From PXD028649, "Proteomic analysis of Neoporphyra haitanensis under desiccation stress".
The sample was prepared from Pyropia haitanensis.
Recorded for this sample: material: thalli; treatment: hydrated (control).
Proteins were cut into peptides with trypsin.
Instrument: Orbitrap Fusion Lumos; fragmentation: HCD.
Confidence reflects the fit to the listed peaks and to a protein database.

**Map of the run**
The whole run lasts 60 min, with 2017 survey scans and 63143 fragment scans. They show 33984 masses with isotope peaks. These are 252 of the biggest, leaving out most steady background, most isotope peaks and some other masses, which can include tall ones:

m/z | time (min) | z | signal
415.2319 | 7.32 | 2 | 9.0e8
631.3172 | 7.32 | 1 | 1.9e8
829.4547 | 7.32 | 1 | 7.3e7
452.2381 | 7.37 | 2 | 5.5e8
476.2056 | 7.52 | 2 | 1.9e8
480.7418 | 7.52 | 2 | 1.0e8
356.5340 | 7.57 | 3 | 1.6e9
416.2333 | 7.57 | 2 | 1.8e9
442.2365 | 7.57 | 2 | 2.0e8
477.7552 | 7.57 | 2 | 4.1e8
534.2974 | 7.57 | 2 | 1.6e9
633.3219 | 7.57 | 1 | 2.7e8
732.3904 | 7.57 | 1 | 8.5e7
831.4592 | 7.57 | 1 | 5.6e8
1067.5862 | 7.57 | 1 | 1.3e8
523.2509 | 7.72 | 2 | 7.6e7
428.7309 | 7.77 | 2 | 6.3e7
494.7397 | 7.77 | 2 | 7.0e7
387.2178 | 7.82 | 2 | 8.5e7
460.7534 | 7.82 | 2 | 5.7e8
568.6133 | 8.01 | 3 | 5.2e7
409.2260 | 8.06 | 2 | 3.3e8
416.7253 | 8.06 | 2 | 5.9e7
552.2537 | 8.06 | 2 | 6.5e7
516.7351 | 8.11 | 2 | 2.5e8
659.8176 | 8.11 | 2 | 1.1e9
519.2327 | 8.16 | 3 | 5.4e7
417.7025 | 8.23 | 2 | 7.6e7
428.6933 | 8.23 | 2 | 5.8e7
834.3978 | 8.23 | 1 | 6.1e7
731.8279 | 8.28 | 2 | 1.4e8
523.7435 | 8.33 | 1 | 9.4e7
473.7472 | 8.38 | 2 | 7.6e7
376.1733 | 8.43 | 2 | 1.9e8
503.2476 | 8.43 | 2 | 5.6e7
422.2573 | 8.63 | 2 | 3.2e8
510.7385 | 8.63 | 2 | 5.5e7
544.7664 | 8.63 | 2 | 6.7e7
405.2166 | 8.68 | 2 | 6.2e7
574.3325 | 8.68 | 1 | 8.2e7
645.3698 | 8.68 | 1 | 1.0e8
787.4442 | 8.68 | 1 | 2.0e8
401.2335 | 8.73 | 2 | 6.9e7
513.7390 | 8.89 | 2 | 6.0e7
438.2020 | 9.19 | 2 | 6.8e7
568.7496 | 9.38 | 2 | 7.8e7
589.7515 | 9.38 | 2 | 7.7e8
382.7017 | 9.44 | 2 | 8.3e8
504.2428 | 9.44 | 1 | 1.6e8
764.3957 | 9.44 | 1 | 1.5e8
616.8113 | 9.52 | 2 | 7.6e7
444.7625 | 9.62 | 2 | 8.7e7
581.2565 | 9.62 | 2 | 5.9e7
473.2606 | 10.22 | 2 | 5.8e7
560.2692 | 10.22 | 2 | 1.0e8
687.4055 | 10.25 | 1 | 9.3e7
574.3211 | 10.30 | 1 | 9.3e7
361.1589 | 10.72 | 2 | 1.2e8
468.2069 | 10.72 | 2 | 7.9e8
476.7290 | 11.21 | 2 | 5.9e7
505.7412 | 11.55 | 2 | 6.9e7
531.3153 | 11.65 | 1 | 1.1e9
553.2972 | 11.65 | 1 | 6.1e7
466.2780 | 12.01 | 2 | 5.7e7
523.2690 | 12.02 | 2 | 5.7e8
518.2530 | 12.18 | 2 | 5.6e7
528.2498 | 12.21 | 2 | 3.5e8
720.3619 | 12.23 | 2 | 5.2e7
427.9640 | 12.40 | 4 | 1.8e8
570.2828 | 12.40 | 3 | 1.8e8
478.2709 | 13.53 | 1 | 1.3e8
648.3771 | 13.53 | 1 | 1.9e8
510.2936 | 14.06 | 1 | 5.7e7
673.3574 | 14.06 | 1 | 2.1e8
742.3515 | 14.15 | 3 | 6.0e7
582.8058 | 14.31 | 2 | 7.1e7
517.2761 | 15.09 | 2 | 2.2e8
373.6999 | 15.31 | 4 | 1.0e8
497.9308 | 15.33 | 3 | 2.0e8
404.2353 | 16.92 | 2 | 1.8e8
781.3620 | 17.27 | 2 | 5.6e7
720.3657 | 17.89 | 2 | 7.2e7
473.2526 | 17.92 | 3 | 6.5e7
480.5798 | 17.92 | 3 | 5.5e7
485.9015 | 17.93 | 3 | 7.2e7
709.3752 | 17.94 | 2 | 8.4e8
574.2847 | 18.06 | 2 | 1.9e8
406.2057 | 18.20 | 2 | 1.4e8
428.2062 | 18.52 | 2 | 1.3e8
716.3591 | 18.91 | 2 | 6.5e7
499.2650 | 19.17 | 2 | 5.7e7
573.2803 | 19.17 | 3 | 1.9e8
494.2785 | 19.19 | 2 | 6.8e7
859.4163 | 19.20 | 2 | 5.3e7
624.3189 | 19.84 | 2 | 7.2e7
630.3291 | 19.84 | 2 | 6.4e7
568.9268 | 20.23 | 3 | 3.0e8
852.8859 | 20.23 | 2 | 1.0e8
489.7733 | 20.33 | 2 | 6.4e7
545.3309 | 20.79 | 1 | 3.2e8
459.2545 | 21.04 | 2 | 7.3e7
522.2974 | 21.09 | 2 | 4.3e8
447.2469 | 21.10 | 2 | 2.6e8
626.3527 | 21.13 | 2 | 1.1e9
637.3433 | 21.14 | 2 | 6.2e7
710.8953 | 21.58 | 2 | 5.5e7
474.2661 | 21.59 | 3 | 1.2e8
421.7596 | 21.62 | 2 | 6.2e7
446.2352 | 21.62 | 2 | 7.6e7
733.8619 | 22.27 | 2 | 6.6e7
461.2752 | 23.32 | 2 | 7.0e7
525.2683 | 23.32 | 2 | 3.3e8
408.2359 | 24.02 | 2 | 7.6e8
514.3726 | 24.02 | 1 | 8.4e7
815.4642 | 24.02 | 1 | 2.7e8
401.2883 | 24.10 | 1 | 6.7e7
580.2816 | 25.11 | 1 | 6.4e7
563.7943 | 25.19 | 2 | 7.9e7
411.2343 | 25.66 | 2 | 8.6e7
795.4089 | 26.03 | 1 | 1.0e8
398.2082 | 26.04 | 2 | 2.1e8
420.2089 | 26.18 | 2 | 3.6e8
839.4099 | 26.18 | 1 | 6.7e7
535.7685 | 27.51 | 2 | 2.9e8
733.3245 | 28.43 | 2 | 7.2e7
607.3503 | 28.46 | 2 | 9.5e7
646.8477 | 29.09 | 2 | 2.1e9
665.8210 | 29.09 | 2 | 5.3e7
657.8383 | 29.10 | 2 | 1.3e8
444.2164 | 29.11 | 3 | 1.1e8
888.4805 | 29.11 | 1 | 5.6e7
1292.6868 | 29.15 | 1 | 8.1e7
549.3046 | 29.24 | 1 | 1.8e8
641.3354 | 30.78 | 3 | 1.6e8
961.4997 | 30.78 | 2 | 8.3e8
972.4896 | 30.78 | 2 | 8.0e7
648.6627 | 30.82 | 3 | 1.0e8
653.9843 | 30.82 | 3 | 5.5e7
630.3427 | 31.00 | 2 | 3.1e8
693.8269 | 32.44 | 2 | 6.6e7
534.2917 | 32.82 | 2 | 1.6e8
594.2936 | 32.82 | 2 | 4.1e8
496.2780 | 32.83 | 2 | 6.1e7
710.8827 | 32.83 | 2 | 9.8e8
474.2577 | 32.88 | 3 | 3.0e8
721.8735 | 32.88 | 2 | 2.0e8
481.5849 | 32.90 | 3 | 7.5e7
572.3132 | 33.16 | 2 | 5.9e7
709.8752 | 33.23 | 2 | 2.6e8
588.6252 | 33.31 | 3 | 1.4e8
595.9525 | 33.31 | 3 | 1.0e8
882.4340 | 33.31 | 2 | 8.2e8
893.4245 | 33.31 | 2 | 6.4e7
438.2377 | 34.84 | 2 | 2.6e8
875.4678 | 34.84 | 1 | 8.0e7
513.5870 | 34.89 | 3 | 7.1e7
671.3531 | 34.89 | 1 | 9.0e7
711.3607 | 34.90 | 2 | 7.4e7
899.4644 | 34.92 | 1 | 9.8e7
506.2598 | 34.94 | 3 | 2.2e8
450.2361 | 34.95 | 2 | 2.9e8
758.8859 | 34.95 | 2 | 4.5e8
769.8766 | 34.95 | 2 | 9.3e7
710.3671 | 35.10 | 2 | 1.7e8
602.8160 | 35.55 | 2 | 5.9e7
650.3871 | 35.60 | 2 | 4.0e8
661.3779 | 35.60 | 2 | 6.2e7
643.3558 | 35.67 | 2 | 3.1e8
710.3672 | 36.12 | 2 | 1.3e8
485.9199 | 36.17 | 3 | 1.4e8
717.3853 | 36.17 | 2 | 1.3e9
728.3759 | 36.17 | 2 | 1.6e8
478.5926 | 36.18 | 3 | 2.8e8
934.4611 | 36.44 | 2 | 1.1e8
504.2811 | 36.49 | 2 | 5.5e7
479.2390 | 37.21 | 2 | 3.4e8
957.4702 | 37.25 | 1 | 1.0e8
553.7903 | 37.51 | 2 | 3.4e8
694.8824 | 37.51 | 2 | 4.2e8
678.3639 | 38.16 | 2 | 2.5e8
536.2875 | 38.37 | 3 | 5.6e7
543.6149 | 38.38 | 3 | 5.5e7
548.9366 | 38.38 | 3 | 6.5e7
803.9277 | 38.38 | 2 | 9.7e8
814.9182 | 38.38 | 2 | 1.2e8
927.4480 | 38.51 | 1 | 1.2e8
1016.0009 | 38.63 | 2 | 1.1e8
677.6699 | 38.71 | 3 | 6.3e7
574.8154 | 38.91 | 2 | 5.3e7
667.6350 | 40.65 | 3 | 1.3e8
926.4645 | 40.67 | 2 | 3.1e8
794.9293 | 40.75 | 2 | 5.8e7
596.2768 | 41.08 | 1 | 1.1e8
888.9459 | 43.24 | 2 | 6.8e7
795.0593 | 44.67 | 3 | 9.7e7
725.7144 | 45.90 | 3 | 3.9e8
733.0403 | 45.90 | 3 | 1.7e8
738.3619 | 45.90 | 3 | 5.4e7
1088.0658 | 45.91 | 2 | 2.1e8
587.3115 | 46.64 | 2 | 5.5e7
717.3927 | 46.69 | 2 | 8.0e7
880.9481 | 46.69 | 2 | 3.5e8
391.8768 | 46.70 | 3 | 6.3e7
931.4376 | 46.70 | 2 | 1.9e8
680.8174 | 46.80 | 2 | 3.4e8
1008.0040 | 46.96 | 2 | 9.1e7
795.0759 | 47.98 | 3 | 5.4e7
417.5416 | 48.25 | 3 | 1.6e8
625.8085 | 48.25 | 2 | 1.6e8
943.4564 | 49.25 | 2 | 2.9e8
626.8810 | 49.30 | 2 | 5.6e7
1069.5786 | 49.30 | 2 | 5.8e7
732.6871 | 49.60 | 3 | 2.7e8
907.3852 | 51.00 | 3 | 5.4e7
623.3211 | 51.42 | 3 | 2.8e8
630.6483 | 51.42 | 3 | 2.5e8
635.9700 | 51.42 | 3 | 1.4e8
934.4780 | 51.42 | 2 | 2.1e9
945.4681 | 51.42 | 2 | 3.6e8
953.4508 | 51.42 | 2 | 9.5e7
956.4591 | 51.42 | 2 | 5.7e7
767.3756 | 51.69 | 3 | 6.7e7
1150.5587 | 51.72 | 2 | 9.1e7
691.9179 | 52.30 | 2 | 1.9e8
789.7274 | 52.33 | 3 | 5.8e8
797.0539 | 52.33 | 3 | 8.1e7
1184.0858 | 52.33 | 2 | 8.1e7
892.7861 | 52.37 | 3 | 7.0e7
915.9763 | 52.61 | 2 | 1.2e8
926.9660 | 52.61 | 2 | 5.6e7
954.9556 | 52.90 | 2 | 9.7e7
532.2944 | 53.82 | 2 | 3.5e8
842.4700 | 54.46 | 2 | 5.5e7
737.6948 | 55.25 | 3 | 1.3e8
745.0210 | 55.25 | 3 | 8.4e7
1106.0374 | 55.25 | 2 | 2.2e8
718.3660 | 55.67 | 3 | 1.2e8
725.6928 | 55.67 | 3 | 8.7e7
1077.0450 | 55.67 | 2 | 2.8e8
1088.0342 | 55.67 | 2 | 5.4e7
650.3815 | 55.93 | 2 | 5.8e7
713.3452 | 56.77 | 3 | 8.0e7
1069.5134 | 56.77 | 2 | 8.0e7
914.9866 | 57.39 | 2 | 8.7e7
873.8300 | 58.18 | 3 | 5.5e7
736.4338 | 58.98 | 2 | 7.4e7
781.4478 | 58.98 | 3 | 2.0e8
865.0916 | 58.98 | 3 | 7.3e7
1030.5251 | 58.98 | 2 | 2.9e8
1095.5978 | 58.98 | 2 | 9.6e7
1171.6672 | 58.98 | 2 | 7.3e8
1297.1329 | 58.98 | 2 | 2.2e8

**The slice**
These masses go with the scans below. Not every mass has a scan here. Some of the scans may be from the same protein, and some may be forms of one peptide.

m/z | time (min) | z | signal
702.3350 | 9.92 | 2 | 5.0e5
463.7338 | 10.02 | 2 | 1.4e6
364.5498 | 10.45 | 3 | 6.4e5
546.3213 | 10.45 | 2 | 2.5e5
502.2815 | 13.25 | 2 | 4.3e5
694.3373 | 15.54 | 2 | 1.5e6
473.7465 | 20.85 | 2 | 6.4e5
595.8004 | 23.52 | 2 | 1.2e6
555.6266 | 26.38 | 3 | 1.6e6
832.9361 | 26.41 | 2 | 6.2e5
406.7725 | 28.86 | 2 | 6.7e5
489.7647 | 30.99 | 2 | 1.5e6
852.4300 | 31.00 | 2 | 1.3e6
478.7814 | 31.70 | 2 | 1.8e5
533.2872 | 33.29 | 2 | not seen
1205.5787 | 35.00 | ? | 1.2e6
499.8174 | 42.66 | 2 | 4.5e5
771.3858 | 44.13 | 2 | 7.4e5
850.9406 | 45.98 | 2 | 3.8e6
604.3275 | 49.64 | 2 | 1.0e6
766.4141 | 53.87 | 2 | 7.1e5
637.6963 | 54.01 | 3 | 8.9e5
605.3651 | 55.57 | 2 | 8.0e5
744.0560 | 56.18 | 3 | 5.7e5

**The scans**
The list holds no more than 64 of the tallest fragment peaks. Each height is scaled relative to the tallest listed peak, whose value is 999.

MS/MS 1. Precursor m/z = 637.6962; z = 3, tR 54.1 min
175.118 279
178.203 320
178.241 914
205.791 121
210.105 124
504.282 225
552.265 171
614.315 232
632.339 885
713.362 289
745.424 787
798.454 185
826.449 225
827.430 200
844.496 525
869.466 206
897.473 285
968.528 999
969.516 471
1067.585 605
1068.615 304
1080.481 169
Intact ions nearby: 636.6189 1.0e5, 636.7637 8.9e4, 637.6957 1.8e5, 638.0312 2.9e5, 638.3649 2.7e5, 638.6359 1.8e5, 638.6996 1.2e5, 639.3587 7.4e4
Best hit: VYVDHVLAAVVLQETVR
ID confidence: 99%
Protein: Uncharacterized protein (I4F81_008218, A0ACC3C6T5, Pyropia yezoensis)
Labelled peaks:
175.118 279 y1
178.203 320 unassigned
178.241 914 unassigned
205.791 121 unassigned
210.105 124 unassigned
504.282 225 y4
552.265 171 unassigned
614.315 232 y5-H2O
632.339 885 y5
713.362 289 b6
745.424 787 y6
798.454 185 a7
826.449 225 b7
827.430 200 unassigned
844.496 525 y7
869.466 206 unassigned
897.473 285 b8
968.528 999 b9
969.516 471 unassigned
1067.585 605 b10
1068.615 304 y10-NH3
1080.481 169 unassigned

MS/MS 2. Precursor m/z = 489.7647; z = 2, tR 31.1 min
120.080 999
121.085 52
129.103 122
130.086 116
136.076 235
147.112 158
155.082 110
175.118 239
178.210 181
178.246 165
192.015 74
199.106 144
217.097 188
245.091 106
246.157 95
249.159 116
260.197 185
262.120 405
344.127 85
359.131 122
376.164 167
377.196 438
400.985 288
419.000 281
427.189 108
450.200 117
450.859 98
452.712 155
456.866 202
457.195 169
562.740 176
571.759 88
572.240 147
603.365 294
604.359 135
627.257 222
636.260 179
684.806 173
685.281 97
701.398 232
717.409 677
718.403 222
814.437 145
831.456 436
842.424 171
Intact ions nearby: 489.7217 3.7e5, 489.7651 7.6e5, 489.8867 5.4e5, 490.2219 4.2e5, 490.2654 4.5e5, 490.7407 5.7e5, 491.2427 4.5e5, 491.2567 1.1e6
Best hit: FNNLIMAR
ID confidence: 99%
Protein: Uncharacterized protein (I4F81_009400, A0ACC3C9Y0, Pyropia yezoensis)
Labelled peaks:
120.080 999 Imm-F
121.085 52 Imm-F M+1
129.103 122 unassigned
130.086 116 unassigned
136.076 235 unassigned
147.112 158 unassigned
155.082 110 unassigned
175.118 239 y1
178.210 181 unassigned
178.246 165 unassigned
192.015 74 unassigned
199.106 144 unassigned
217.097 188 unassigned
245.091 106 b2-NH3
246.157 95 y2
249.159 116 unassigned
260.197 185 unassigned
262.120 405 b2
344.127 85 unassigned
359.131 122 b3-NH3
376.164 167 b3
377.196 438 y3
400.985 288 unassigned
419.000 281 unassigned
427.189 108 unassigned
450.200 117 unassigned
450.859 98 unassigned
452.712 155 unassigned
456.866 202 unassigned
457.195 169 unassigned
562.740 176 unassigned
571.759 88 unassigned
572.240 147 unassigned
603.365 294 y5
604.359 135 unassigned
627.257 222 unassigned
636.260 179 unassigned
684.806 173 unassigned
685.281 97 unassigned
701.398 232 unassigned
717.409 677 y6
718.403 222 unassigned
814.437 145 y7-NH3
831.456 436 y7
842.424 171 unassigned

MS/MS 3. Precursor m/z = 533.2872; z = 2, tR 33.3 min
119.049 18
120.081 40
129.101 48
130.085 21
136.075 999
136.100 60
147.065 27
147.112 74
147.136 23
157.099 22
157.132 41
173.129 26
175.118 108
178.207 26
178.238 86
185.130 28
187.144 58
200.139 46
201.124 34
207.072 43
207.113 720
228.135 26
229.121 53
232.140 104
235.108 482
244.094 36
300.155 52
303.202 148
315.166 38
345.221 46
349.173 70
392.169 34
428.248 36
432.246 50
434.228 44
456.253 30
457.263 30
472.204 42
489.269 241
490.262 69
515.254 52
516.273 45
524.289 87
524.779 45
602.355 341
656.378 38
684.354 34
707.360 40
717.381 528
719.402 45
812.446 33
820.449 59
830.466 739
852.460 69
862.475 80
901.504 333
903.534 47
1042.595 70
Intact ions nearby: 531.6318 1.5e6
Best hit: YALDLGEGVK with an M+1 precursor
ID confidence: 99%
Protein: Uncharacterized protein (I4F81_008511, A0ACC3C7B1, Pyropia yezoensis)
Labelled peaks:
119.049 18 unassigned
120.081 40 unassigned
129.101 48 unassigned
130.085 21 y1-NH3
136.075 999 Imm-Y
136.100 60 unassigned
147.065 27 unassigned
147.112 74 y1
147.136 23 unassigned
157.099 22 GV internal
157.132 41 unassigned
173.129 26 unassigned
175.118 108 unassigned
178.207 26 unassigned
178.238 86 unassigned
185.130 28 AL internal
187.144 58 unassigned
200.139 46 unassigned
201.124 34 LD-CO internal
207.072 43 unassigned
207.113 720 a2
228.135 26 unassigned
229.121 53 LD internal
232.140 104 unassigned
235.108 482 b2
244.094 36 GEG internal
300.155 52 ALD internal
303.202 148 y3
315.166 38 unassigned
345.221 46 unassigned
349.173 70 unassigned
392.169 34 unassigned
428.248 36 unassigned
432.246 50 y4
434.228 44 unassigned
456.253 30 unassigned
457.263 30 unassigned
472.204 42 unassigned
489.269 241 y5
490.262 69 unassigned
515.254 52 unassigned
516.273 45 unassigned
524.289 87 unassigned
524.779 45 unassigned
602.355 341 y6
656.378 38 unassigned
684.354 34 unassigned
707.360 40 unassigned
717.381 528 y7
719.402 45 unassigned
812.446 33 y8-H2O
820.449 59 unassigned
830.466 739 y8
852.460 69 unassigned
862.475 80 unassigned
901.504 333 y9
903.534 47 unassigned
1042.595 70 unassigned

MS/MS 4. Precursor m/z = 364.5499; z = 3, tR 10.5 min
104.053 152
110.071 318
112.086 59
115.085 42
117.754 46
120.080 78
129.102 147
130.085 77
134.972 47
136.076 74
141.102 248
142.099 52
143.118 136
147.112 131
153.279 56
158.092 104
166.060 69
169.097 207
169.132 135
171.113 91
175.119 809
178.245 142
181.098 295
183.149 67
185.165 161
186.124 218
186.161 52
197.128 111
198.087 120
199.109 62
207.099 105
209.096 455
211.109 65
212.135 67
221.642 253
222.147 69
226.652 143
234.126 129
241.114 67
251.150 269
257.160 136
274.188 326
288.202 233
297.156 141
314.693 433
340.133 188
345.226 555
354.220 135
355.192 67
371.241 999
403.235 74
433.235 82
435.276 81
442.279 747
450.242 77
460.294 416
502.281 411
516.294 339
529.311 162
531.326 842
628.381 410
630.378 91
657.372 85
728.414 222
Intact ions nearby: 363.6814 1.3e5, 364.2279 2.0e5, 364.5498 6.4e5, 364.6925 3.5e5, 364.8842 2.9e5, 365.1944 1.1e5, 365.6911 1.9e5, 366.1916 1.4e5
Best hit: LLHAQSPAVR
ID confidence: 99%
Protein: Uncharacterized protein (I4F81_008470, A0ACC3C7U9, Pyropia yezoensis)
Labelled peaks:
104.053 152 unassigned
110.071 318 Imm-H
112.086 59 Imm-R-NH3
115.085 42 unassigned
117.754 46 unassigned
120.080 78 unassigned
129.102 147 unassigned
130.085 77 unassigned
134.972 47 unassigned
136.076 74 unassigned
141.102 248 unassigned
142.099 52 unassigned
143.118 136 unassigned
147.112 131 unassigned
153.279 56 unassigned
158.092 104 y1-NH3
166.060 69 unassigned
169.097 207 unassigned
169.132 135 unassigned
171.113 91 unassigned
175.119 809 y1
178.245 142 unassigned
181.098 295 unassigned
183.149 67 unassigned
185.165 161 unassigned
186.124 218 unassigned
186.161 52 unassigned
197.128 111 unassigned
198.087 120 unassigned
199.109 62 unassigned
207.099 105 unassigned
209.096 455 unassigned
211.109 65 unassigned
212.135 67 unassigned
221.642 253 y4(2+)
222.147 69 unassigned
226.652 143 unassigned
234.126 129 unassigned
241.114 67 unassigned
251.150 269 unassigned
257.160 136 y2-NH3
274.188 326 y2
288.202 233 unassigned
297.156 141 unassigned
314.693 433 unassigned
340.133 188 unassigned
345.226 555 y3
354.220 135 unassigned
355.192 67 unassigned
371.241 999 unassigned
403.235 74 unassigned
433.235 82 y8(2+)
435.276 81 b4
442.279 747 y4
450.242 77 unassigned
460.294 416 unassigned
502.281 411 unassigned
516.294 339 unassigned
529.311 162 y5
531.326 842 unassigned
628.381 410 unassigned
630.378 91 unassigned
657.372 85 y6
728.414 222 y7

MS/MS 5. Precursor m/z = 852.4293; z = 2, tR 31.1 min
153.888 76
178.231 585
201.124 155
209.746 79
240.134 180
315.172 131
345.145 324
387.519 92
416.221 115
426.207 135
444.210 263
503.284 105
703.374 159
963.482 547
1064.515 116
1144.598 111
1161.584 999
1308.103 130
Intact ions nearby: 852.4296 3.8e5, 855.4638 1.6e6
Best hit: VTGADVPTPYAENLEK
ID confidence: 90%
Protein: Uncharacterized protein (I4F81_003483, A0ACC3BSL0, Pyropia yezoensis)
Labelled peaks:
153.888 76 unassigned
178.231 585 unassigned
201.124 155 b2
209.746 79 unassigned
240.134 180 b3-H2O
315.172 131 unassigned
345.145 324 unassigned
387.519 92 unassigned
416.221 115 unassigned
426.207 135 unassigned
444.210 263 b5
503.284 105 y4
703.374 159 unassigned
963.482 547 y8
1064.515 116 unassigned
1144.598 111 unassigned
1161.584 999 y10
1308.103 130 unassigned

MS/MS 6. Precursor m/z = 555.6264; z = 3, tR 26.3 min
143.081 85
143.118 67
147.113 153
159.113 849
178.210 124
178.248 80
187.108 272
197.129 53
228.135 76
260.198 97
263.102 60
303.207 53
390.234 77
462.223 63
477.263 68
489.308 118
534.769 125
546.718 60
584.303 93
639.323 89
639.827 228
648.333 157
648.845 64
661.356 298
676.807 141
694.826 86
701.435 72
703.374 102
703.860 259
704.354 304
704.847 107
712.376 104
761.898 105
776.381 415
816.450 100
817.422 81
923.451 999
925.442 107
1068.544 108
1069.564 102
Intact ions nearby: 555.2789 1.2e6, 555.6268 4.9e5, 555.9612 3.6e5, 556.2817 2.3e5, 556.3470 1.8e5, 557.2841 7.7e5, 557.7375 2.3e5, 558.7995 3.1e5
Best hit: AAVQQVDHDGLEAALK
ID confidence: 99%
Protein: Uncharacterized protein (I4F81_003473, A0ACC3BSI3, Pyropia yezoensis)
Labelled peaks:
143.081 85 b2
143.118 67 unassigned
147.113 153 y1
159.113 849 unassigned
178.210 124 unassigned
178.248 80 unassigned
187.108 272 unassigned
197.129 53 unassigned
228.135 76 unassigned
260.198 97 y2
263.102 60 unassigned
303.207 53 unassigned
390.234 77 unassigned
462.223 63 unassigned
477.263 68 y9(2+)
489.308 118 unassigned
534.769 125 y10(2+)
546.718 60 unassigned
584.303 93 y11(2+)
639.323 89 y12-H2O(2+)
639.827 228 y12-NH3(2+)
648.333 157 y12(2+)
648.845 64 unassigned
661.356 298 unassigned
676.807 141 unassigned
694.826 86 b14-NH3(2+)
701.435 72 unassigned
703.374 102 unassigned
703.860 259 y13-NH3(2+)
704.354 304 unassigned
704.847 107 unassigned
712.376 104 unassigned
761.898 105 y14(2+)
776.381 415 unassigned
816.450 100 y8
817.422 81 unassigned
923.451 999 unassigned
925.442 107 unassigned
1068.544 108 y10
1069.564 102 unassigned

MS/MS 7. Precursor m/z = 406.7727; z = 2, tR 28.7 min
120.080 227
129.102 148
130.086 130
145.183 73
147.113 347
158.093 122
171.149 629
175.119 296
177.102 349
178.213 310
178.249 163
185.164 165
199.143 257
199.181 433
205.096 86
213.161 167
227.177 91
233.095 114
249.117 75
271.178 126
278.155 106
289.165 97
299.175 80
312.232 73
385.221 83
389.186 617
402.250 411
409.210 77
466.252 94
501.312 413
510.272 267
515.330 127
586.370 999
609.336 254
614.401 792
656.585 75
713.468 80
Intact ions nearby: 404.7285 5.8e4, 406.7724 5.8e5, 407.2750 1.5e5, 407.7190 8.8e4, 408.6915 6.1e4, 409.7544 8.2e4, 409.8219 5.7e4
Best hit: VVIVLGGR
ID confidence: 99%
Protein: Uncharacterized protein (I4F81_008511, A0ACC3C7B1, Pyropia yezoensis)
Labelled peaks:
120.080 227 unassigned
129.102 148 unassigned
130.086 130 unassigned
145.183 73 unassigned
147.113 347 unassigned
158.093 122 y1-NH3
171.149 629 a2
175.119 296 y1
177.102 349 unassigned
178.213 310 unassigned
178.249 163 unassigned
185.164 165 unassigned
199.143 257 b2
199.181 433 unassigned
205.096 86 unassigned
213.161 167 unassigned
227.177 91 unassigned
233.095 114 unassigned
249.117 75 unassigned
271.178 126 unassigned
278.155 106 unassigned
289.165 97 y3
299.175 80 unassigned
312.232 73 b3
385.221 83 y4-NH3
389.186 617 unassigned
402.250 411 y4
409.210 77 unassigned
466.252 94 unassigned
501.312 413 y5
510.272 267 unassigned
515.330 127 unassigned
586.370 999 unassigned
609.336 254 unassigned
614.401 792 y6
656.585 75 unassigned
713.468 80 y7

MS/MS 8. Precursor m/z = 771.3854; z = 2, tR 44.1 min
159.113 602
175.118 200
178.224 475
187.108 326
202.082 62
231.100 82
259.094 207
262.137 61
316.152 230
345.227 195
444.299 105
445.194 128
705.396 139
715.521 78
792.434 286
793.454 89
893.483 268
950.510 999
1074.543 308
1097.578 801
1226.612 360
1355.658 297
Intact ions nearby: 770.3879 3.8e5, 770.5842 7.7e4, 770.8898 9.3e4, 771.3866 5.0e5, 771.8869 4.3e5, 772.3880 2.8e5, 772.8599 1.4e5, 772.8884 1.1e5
Best hit: SVEEFGTSNFVGLR
ID confidence: 99%
Protein: Uncharacterized protein (I4F81_004247, A0ACC3BW10, Pyropia yezoensis)
Labelled peaks:
159.113 602 a2
175.118 200 y1
178.224 475 unassigned
187.108 326 b2
202.082 62 SN internal
231.100 82 unassigned
259.094 207 EE internal
262.137 61 unassigned
316.152 230 b3
345.227 195 y3
444.299 105 y4
445.194 128 b4
705.396 139 y6
715.521 78 unassigned
792.434 286 y7
793.454 89 unassigned
893.483 268 y8
950.510 999 y9
1074.543 308 unassigned
1097.578 801 y10
1226.612 360 y11
1355.658 297 y12

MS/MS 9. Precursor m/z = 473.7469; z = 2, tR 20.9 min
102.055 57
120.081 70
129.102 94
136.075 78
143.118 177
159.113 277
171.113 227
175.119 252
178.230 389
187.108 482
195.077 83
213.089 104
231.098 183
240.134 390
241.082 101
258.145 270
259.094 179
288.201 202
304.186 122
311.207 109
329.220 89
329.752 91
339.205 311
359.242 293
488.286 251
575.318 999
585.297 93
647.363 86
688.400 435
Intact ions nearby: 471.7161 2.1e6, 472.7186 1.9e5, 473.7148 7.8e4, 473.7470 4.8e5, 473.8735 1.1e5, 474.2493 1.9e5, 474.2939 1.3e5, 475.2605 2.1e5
Best hit: EELSEALR
ID confidence: 99%
Protein: Uncharacterized protein (I4F81_008736, A0ACC3C8A8, Pyropia yezoensis)
Labelled peaks:
102.055 57 a1
120.081 70 unassigned
129.102 94 unassigned
136.075 78 unassigned
143.118 177 unassigned
159.113 277 unassigned
171.113 227 unassigned
175.119 252 y1
178.230 389 unassigned
187.108 482 unassigned
195.077 83 unassigned
213.089 104 unassigned
231.098 183 a2
240.134 390 unassigned
241.082 101 b2-H2O
258.145 270 unassigned
259.094 179 b2
288.201 202 y2
304.186 122 unassigned
311.207 109 unassigned
329.220 89 unassigned
329.752 91 unassigned
339.205 311 unassigned
359.242 293 y3
488.286 251 y4
575.318 999 y5
585.297 93 unassigned
647.363 86 unassigned
688.400 435 y6

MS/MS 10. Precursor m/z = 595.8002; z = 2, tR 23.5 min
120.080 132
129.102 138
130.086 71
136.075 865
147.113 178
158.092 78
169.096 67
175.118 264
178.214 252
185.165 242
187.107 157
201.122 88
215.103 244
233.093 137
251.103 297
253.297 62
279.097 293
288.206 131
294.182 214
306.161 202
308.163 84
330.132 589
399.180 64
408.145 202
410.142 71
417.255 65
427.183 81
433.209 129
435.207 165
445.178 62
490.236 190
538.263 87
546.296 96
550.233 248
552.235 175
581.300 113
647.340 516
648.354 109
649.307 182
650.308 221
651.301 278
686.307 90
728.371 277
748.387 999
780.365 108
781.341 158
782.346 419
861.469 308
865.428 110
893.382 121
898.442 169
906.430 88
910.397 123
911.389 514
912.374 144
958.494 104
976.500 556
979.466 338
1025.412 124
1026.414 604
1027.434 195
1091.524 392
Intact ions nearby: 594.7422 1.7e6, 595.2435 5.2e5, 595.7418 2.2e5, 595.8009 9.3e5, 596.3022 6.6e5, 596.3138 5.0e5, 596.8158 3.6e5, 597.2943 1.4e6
Best hit: VDDLTTEELR
ID confidence: 99%
Protein: Uncharacterized protein (I4F81_009400, A0ACC3C9Y0, Pyropia yezoensis)
Labelled peaks:
120.080 132 unassigned
129.102 138 unassigned
130.086 71 unassigned
136.075 865 unassigned
147.113 178 unassigned
158.092 78 y1-NH3
169.096 67 unassigned
175.118 264 y1
178.214 252 unassigned
185.165 242 unassigned
187.107 157 a2
201.122 88 unassigned
215.103 244 b2
233.093 137 unassigned
251.103 297 unassigned
253.297 62 unassigned
279.097 293 unassigned
288.206 131 y2
294.182 214 unassigned
306.161 202 unassigned
308.163 84 unassigned
330.132 589 b3
399.180 64 unassigned
408.145 202 unassigned
410.142 71 unassigned
417.255 65 y3
427.183 81 unassigned
433.209 129 unassigned
435.207 165 unassigned
445.178 62 unassigned
490.236 190 unassigned
538.263 87 unassigned
546.296 96 y4
550.233 248 unassigned
552.235 175 unassigned
581.300 113 unassigned
647.340 516 y5
648.354 109 unassigned
649.307 182 unassigned
650.308 221 unassigned
651.301 278 unassigned
686.307 90 unassigned
728.371 277 unassigned
748.387 999 y6
780.365 108 unassigned
781.341 158 unassigned
782.346 419 unassigned
861.469 308 y7
865.428 110 unassigned
893.382 121 unassigned
898.442 169 unassigned
906.430 88 unassigned
910.397 123 unassigned
911.389 514 unassigned
912.374 144 unassigned
958.494 104 y8-H2O
976.500 556 y8
979.466 338 unassigned
1025.412 124 unassigned
1026.414 604 unassigned
1027.434 195 unassigned
1091.524 392 y9

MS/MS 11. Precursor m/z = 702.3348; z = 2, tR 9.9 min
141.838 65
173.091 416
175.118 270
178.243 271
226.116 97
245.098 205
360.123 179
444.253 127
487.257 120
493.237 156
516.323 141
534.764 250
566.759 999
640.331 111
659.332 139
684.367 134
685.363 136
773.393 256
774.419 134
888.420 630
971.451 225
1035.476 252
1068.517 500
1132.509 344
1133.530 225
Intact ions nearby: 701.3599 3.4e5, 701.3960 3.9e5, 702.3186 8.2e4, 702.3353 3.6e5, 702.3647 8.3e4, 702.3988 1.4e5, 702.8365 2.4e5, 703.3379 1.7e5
Best hit: TAVPM[Oxidation]DAGSNPTAR
ID confidence: 90%
Protein: Uncharacterized protein (I4F81_008511, A0ACC3C7B1, Pyropia yezoensis)
Labelled peaks:
141.838 65 unassigned
173.091 416 b2
175.118 270 y1
178.243 271 unassigned
226.116 97 unassigned
245.098 205 PM[Oxidation] internal
360.123 179 PM[Oxidation]D internal
444.253 127 unassigned
487.257 120 unassigned
493.237 156 unassigned
516.323 141 unassigned
534.764 250 unassigned
566.759 999 y11(2+)
640.331 111 unassigned
659.332 139 unassigned
684.367 134 unassigned
685.363 136 unassigned
773.393 256 y8
774.419 134 unassigned
888.420 630 y9
971.451 225 y10-CH4SO
1035.476 252 unassigned
1068.517 500 y11-CH4SO
1132.509 344 y11
1133.530 225 unassigned

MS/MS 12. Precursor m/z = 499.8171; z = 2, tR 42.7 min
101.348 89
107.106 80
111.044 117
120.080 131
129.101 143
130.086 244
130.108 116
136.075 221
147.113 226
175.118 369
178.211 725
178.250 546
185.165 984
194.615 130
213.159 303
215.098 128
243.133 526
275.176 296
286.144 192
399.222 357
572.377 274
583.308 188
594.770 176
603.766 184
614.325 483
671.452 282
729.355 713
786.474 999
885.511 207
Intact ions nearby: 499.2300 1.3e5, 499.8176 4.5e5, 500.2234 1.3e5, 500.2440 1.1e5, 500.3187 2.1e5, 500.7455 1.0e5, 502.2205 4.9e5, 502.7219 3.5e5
Best hit: LVDVALLAGK
ID confidence: 90%
Protein: Uncharacterized protein (I4F81_008218, A0ACC3C6T5, Pyropia yezoensis)
Labelled peaks:
101.348 89 unassigned
107.106 80 unassigned
111.044 117 unassigned
120.080 131 unassigned
129.101 143 y1-H2O
130.086 244 y1-NH3
130.108 116 unassigned
136.075 221 unassigned
147.113 226 y1
175.118 369 unassigned
178.211 725 unassigned
178.250 546 unassigned
185.165 984 a2
194.615 130 unassigned
213.159 303 b2
215.098 128 unassigned
243.133 526 unassigned
275.176 296 y3
286.144 192 unassigned
399.222 357 DVAL internal
572.377 274 y6
583.308 188 unassigned
594.770 176 unassigned
603.766 184 unassigned
614.325 483 unassigned
671.452 282 y7
729.355 713 unassigned
786.474 999 y8
885.511 207 unassigned

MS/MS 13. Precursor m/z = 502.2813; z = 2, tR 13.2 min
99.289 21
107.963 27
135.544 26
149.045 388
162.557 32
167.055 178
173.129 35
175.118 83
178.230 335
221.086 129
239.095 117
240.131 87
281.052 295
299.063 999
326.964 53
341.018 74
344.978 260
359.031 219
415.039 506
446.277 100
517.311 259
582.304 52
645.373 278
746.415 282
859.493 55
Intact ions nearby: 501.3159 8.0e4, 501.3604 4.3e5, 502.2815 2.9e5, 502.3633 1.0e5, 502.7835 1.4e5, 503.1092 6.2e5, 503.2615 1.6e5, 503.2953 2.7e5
Best hit: GSLTQAATVR
ID confidence: 98%
Protein: Uncharacterized protein (I4F81_008715, A0ACC3C885, Pyropia yezoensis)
Labelled peaks:
99.289 21 unassigned
107.963 27 unassigned
135.544 26 unassigned
149.045 388 unassigned
162.557 32 unassigned
167.055 178 unassigned
173.129 35 unassigned
175.118 83 y1
178.230 335 unassigned
221.086 129 unassigned
239.095 117 unassigned
240.131 87 b3-H2O
281.052 295 unassigned
299.063 999 unassigned
326.964 53 unassigned
341.018 74 unassigned
344.978 260 unassigned
359.031 219 unassigned
415.039 506 unassigned
446.277 100 y4
517.311 259 y5
582.304 52 unassigned
645.373 278 y6
746.415 282 y7
859.493 55 y8

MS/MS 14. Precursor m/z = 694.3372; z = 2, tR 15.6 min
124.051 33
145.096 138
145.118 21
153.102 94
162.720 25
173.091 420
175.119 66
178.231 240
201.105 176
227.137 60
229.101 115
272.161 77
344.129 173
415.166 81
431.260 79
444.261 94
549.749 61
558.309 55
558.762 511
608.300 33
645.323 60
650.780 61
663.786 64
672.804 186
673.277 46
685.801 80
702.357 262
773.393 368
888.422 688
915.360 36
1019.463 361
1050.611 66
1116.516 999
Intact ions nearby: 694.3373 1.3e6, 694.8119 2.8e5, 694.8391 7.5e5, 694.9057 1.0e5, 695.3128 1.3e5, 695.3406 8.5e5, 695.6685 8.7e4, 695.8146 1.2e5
Relative to scan 11, the neutral mass is about 16.00 Da lighter. The peaks in common include scan 11's b2, y1, y8 and y9. Shifted by that mass, divided by the ion's charge: scan 11's y11 to 1116.516, y11(2+) to 558.762.
Best hit: TAVPMDAGSNPTAR
ID confidence: 99%
Protein: Uncharacterized protein (I4F81_008511, A0ACC3C7B1, Pyropia yezoensis)
Labelled peaks:
124.051 33 unassigned
145.096 138 a2
145.118 21 unassigned
153.102 94 unassigned
162.720 25 unassigned
173.091 420 b2
175.119 66 y1
178.231 240 unassigned
201.105 176 PM-CO internal
227.137 60 unassigned
229.101 115 PM internal
272.161 77 b3
344.129 173 PMD internal
415.166 81 PMDA internal
431.260 79 unassigned
444.261 94 y4
549.749 61 y11-H2O(2+)
558.309 55 y5
558.762 511 y11(2+)
608.300 33 y12(2+)
645.323 60 y6
650.780 61 unassigned
663.786 64 unassigned
672.804 186 unassigned
673.277 46 unassigned
685.801 80 unassigned
702.357 262 y7
773.393 368 y8
888.422 688 y9
915.360 36 unassigned
1019.463 361 y10
1050.611 66 unassigned
1116.516 999 y11

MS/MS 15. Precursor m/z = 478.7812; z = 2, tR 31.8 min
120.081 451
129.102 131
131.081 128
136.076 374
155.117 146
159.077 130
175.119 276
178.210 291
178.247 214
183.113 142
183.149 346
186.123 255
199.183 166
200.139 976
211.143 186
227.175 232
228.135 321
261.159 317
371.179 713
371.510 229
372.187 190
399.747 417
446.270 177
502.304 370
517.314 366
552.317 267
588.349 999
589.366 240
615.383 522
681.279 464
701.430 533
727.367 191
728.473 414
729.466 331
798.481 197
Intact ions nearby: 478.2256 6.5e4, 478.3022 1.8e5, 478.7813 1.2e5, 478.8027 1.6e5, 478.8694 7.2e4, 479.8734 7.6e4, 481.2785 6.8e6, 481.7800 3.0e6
Best hit: ASPLAAALSR
ID confidence: 95%
Protein: Uncharacterized protein (I4F81_008218, A0ACC3C6T5, Pyropia yezoensis)
Labelled peaks:
120.081 451 unassigned
129.102 131 unassigned
131.081 128 a2
136.076 374 unassigned
155.117 146 unassigned
159.077 130 b2
175.119 276 y1
178.210 291 unassigned
178.247 214 unassigned
183.113 142 unassigned
183.149 346 unassigned
186.123 255 unassigned
199.183 166 unassigned
200.139 976 unassigned
211.143 186 unassigned
227.175 232 unassigned
228.135 321 a3
261.159 317 unassigned
371.179 713 unassigned
371.510 229 unassigned
372.187 190 unassigned
399.747 417 y8(2+)
446.270 177 y4
502.304 370 unassigned
517.314 366 y5
552.317 267 unassigned
588.349 999 y6
589.366 240 unassigned
615.383 522 unassigned
681.279 464 unassigned
701.430 533 y7
727.367 191 unassigned
728.473 414 unassigned
729.466 331 unassigned
798.481 197 y8

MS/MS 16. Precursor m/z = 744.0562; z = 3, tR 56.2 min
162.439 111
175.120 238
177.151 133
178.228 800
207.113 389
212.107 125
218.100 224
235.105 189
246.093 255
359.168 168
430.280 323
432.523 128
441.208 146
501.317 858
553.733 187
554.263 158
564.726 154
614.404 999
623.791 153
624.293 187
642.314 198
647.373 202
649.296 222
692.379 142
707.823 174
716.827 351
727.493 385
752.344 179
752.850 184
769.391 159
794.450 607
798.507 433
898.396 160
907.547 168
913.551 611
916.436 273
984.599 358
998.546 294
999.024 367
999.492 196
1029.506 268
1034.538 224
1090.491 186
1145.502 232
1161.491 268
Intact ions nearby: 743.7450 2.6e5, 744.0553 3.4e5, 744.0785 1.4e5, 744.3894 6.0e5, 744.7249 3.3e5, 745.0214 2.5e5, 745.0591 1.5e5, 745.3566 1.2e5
Best hit: YAEERPGLNDTADALLAAIAR
ID confidence: 99%
Protein: Uncharacterized protein (I4F81_008715, A0ACC3C885, Pyropia yezoensis)
Labelled peaks:
162.439 111 unassigned
175.120 238 y1
177.151 133 unassigned
178.228 800 unassigned
207.113 389 a2
212.107 125 unassigned
218.100 224 unassigned
235.105 189 b2
246.093 255 unassigned
359.168 168 unassigned
430.280 323 y4
432.523 128 unassigned
441.208 146 unassigned
501.317 858 y5
553.733 187 unassigned
554.263 158 unassigned
564.726 154 unassigned
614.404 999 y6
623.791 153 b11(2+)
624.293 187 b11(2+) M+1
642.314 198 unassigned
647.373 202 unassigned
649.296 222 b5
692.379 142 unassigned
707.823 174 b13-H2O(2+)
716.827 351 b13(2+)
727.493 385 y7
752.344 179 b14(2+)
752.850 184 b14(2+) M+1
769.391 159 unassigned
794.450 607 unassigned
798.507 433 y8
898.396 160 unassigned
907.547 168 unassigned
913.551 611 y9
916.436 273 b8
984.599 358 y10
998.546 294 y19(2+)
999.024 367 unassigned
999.492 196 unassigned
1029.506 268 unassigned
1034.538 224 unassigned
1090.491 186 unassigned
1145.502 232 b10
1161.491 268 unassigned

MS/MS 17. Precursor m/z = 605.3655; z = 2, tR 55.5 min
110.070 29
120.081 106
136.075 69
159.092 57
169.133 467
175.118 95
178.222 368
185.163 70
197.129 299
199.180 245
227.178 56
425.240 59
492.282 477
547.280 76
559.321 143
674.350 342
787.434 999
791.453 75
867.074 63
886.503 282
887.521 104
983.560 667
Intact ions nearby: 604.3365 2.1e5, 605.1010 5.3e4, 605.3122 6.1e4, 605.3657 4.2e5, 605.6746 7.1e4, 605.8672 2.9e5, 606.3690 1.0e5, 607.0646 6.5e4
Best hit: LLPVLDELAAR
ID confidence: 99%
Protein: Uncharacterized protein (I4F81_003473, A0ACC3BSI3, Pyropia yezoensis)
Labelled peaks:
110.070 29 unassigned
120.081 106 unassigned
136.075 69 unassigned
159.092 57 unassigned
169.133 467 PV-CO internal
175.118 95 y1
178.222 368 unassigned
185.163 70 unassigned
197.129 299 PV internal
199.180 245 a2
227.178 56 b2
425.240 59 PVLD internal
492.282 477 y9(2+)
547.280 76 unassigned
559.321 143 y5
674.350 342 y6
787.434 999 y7
791.453 75 unassigned
867.074 63 unassigned
886.503 282 y8
887.521 104 unassigned
983.560 667 y9

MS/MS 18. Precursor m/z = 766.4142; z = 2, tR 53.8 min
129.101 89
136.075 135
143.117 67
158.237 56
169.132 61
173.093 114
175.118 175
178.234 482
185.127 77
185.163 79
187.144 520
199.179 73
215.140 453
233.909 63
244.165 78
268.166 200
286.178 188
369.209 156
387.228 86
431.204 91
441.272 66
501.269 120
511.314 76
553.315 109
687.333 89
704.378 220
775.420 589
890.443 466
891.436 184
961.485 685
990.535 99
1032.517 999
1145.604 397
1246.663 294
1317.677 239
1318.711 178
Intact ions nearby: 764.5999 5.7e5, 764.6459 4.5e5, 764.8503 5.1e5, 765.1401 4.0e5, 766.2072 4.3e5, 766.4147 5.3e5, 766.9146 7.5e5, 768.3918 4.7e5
Best hit: TLATLAADAGMVVE[Methyl]R
ID confidence: 80%
Protein: Uncharacterized protein (I4F81_004247, A0ACC3BW10, Pyropia yezoensis), if the peptide is right
Labelled peaks:
129.101 89 unassigned
136.075 135 unassigned
143.117 67 unassigned
158.237 56 unassigned
169.132 61 unassigned
173.093 114 AT internal
175.118 175 y1
178.234 482 unassigned
185.127 77 unassigned
185.163 79 unassigned
187.144 520 a2
199.179 73 unassigned
215.140 453 b2
233.909 63 unassigned
244.165 78 unassigned
268.166 200 b3-H2O
286.178 188 b3
369.209 156 b4-H2O
387.228 86 b4
431.204 91 unassigned
441.272 66 unassigned
501.269 120 unassigned
511.314 76 unassigned
553.315 109 unassigned
687.333 89 unassigned
704.378 220 y6
775.420 589 y7
890.443 466 y8
891.436 184 unassigned
961.485 685 y9
990.535 99 unassigned
1032.517 999 y10
1145.604 397 y11
1246.663 294 y12
1317.677 239 y13
1318.711 178 unassigned

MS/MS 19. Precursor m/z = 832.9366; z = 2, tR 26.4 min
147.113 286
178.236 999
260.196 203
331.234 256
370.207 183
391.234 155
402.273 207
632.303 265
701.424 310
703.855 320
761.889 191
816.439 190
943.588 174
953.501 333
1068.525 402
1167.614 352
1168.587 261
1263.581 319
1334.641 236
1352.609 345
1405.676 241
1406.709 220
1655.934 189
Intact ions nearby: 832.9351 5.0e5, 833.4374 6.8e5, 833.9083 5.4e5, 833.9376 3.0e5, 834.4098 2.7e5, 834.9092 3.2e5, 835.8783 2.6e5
Same neutral mass as scan 6, in a different charge state and at about the same time. Recurring here: scan 6's y1, y2, y8, y10 and y14(2+).
Best hit: AAVQQVDHDGLEAALK
ID confidence: 99%
Protein: Uncharacterized protein (I4F81_003473, A0ACC3BSI3, Pyropia yezoensis)
Labelled peaks:
147.113 286 y1
178.236 999 unassigned
260.196 203 y2
331.234 256 y3
370.207 183 b4
391.234 155 unassigned
402.273 207 y4
632.303 265 b12(2+)
701.424 310 y7
703.855 320 y13-NH3(2+)
761.889 191 y14(2+)
816.439 190 y8
943.588 174 unassigned
953.501 333 y9
1068.525 402 y10
1167.614 352 y11
1168.587 261 unassigned
1263.581 319 b12
1334.641 236 b13
1352.609 345 unassigned
1405.676 241 b14
1406.709 220 y13-NH3
1655.934 189 unassigned

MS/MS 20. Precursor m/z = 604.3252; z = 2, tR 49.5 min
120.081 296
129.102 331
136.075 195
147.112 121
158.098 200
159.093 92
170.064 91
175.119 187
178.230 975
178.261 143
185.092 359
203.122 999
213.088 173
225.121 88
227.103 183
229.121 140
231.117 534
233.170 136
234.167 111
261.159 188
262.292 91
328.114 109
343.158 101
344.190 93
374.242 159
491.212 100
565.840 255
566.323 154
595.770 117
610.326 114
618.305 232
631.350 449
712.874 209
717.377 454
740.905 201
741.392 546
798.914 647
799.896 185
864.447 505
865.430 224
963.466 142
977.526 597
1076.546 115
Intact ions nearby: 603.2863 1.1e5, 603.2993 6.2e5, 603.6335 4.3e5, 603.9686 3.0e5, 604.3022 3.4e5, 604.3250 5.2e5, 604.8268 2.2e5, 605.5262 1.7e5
Best hit: MVLFVDELNK
ID confidence: 98%
Protein: Uncharacterized protein (I4F81_008218, A0ACC3C6T5, Pyropia yezoensis)
Labelled peaks:
120.081 296 Imm-F
129.102 331 y1-H2O
136.075 195 unassigned
147.112 121 y1
158.098 200 unassigned
159.093 92 unassigned
170.064 91 unassigned
175.119 187 unassigned
178.230 975 unassigned
178.261 143 unassigned
185.092 359 unassigned
203.122 999 a2
213.088 173 unassigned
225.121 88 unassigned
227.103 183 unassigned
229.121 140 unassigned
231.117 534 b2
233.170 136 unassigned
234.167 111 unassigned
261.159 188 y2
262.292 91 unassigned
328.114 109 unassigned
343.158 101 unassigned
344.190 93 unassigned
374.242 159 y3
491.212 100 FVDE internal
565.840 255 unassigned
566.323 154 unassigned
595.770 117 unassigned
610.326 114 unassigned
618.305 232 y5
631.350 449 unassigned
712.874 209 unassigned
717.377 454 y6
740.905 201 unassigned
741.392 546 unassigned
798.914 647 unassigned
799.896 185 unassigned
864.447 505 y7
865.430 224 unassigned
963.466 142 unassigned
977.526 597 y8
1076.546 115 unassigned

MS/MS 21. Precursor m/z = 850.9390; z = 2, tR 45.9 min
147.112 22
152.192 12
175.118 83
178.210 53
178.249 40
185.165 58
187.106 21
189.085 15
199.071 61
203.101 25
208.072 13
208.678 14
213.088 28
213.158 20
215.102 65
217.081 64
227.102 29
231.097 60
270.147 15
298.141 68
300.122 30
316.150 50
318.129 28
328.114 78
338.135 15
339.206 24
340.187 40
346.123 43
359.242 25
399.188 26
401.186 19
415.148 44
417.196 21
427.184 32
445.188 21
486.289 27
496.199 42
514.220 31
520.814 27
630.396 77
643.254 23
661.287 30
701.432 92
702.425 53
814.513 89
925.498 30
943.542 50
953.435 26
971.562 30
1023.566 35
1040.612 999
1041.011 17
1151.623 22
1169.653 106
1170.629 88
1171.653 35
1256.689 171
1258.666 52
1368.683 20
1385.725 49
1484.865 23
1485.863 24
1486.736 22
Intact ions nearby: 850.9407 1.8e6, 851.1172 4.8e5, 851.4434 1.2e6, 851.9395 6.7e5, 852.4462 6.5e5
Best hit: VDTESEPELASALAIR
ID confidence: 99%
Protein: Uncharacterized protein (I4F81_003473, A0ACC3BSI3, Pyropia yezoensis)
Labelled peaks:
147.112 22 unassigned
152.192 12 unassigned
175.118 83 y1
178.210 53 unassigned
178.249 40 unassigned
185.165 58 unassigned
187.106 21 a2
189.085 15 DT-CO internal
199.071 61 DT-H2O internal
203.101 25 TE-CO internal
208.072 13 unassigned
208.678 14 unassigned
213.088 28 TE-H2O internal
213.158 20 unassigned
215.102 65 b2
217.081 64 DT internal
227.102 29 EP internal
231.097 60 TE internal
270.147 15 unassigned
298.141 68 b3-H2O
300.122 30 unassigned
316.150 50 b3
318.129 28 TES internal
328.114 78 DTE-H2O internal
338.135 15 unassigned
339.206 24 unassigned
340.187 40 PEL internal
346.123 43 DTE internal
359.242 25 y3
399.188 26 unassigned
401.186 19 unassigned
415.148 44 unassigned
417.196 21 a4
427.184 32 b4-H2O
445.188 21 b4
486.289 27 unassigned
496.199 42 unassigned
514.220 31 b5-H2O
520.814 27 y10(2+)
630.396 77 y6
643.254 23 b6-H2O
661.287 30 unassigned
701.432 92 y7
702.425 53 unassigned
814.513 89 y8
925.498 30 unassigned
943.542 50 y9
953.435 26 unassigned
971.562 30 unassigned
1023.566 35 y10-NH3
1040.612 999 y10
1041.011 17 unassigned
1151.623 22 y11-H2O
1169.653 106 y11
1170.629 88 unassigned
1171.653 35 unassigned
1256.689 171 y12
1258.666 52 unassigned
1368.683 20 y13-NH3
1385.725 49 y13
1484.865 23 unassigned
1485.863 24 unassigned
1486.736 22 unassigned

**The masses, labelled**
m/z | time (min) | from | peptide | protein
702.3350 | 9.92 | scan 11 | TAVPM[Oxidation]DAGSNPTAR | Uncharacterized protein (A0ACC3C7B1)
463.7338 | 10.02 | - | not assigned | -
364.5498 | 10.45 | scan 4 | LLHAQSPAVR | Uncharacterized protein (A0ACC3C7U9)
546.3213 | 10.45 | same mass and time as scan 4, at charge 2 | LLHAQSPAVR | Uncharacterized protein (A0ACC3C7U9)
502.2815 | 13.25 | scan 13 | GSLTQAATVR | Uncharacterized protein (A0ACC3C885)
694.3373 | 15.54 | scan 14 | TAVPMDAGSNPTAR | Uncharacterized protein (A0ACC3C7B1)
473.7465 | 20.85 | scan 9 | EELSEALR | Uncharacterized protein (A0ACC3C8A8)
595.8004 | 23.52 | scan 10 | VDDLTTEELR | Uncharacterized protein (A0ACC3C9Y0)
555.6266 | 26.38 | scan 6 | AAVQQVDHDGLEAALK | Uncharacterized protein (A0ACC3BSI3)
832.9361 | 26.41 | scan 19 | AAVQQVDHDGLEAALK | Uncharacterized protein (A0ACC3BSI3)
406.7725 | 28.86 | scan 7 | VVIVLGGR | Uncharacterized protein (A0ACC3C7B1)
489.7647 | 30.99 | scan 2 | FNNLIMAR | Uncharacterized protein (A0ACC3C9Y0)
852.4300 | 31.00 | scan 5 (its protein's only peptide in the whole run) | VTGADVPTPYAENLEK | Uncharacterized protein (A0ACC3BSL0) (rests on one peptide)
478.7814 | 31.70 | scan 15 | ASPLAAALSR | Uncharacterized protein (A0ACC3C6T5)
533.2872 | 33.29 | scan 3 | YALDLGEGVK with an M+1 precursor | Uncharacterized protein (A0ACC3C7B1)
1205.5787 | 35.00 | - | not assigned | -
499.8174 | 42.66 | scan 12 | LVDVALLAGK | Uncharacterized protein (A0ACC3C6T5)
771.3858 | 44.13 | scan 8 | SVEEFGTSNFVGLR | Uncharacterized protein (A0ACC3BW10)
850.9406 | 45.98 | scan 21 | VDTESEPELASALAIR | Uncharacterized protein (A0ACC3BSI3)
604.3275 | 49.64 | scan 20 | MVLFVDELNK | Uncharacterized protein (A0ACC3C6T5)
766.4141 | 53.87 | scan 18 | TLATLAADAGMVVE[Methyl]R (uncertain) | Uncharacterized protein (A0ACC3BW10), if the peptide is right
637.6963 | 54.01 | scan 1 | VYVDHVLAAVVLQETVR | Uncharacterized protein (A0ACC3C6T5)
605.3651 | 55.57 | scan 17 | LLPVLDELAAR | Uncharacterized protein (A0ACC3BSI3)
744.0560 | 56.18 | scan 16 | YAEERPGLNDTADALLAAIAR | Uncharacterized protein (A0ACC3C885)

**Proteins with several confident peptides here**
- Scans 1, 12, 15 and 20: 4 peptides of Uncharacterized protein (I4F81_008218, A0ACC3C6T5, Pyropia yezoensis). These scans cover residues 170-179, 380-389, 564-580 and 671-680 of its 982 residues.
- Scans 2 and 10: 2 peptides of Uncharacterized protein (I4F81_009400, A0ACC3C9Y0, Pyropia yezoensis). These scans cover residues 9-18 and 96-103 of its 311 residues.
- Scans 3, 7, 11 and 14: 3 peptides of Uncharacterized protein (I4F81_008511, A0ACC3C7B1, Pyropia yezoensis). These scans cover residues 10-17 and 85-108 of its 137 residues.
- Scans 6, 17, 19 and 21: 3 peptides of Uncharacterized protein (I4F81_003473, A0ACC3BSI3, Pyropia yezoensis). These scans cover residues 245-260, 282-292 and 302-317 of its 352 residues.
- Scans 13 and 16: 2 peptides of Uncharacterized protein (I4F81_008715, A0ACC3C885, Pyropia yezoensis). These scans cover residues 127-136 and 263-283 of its 538 residues.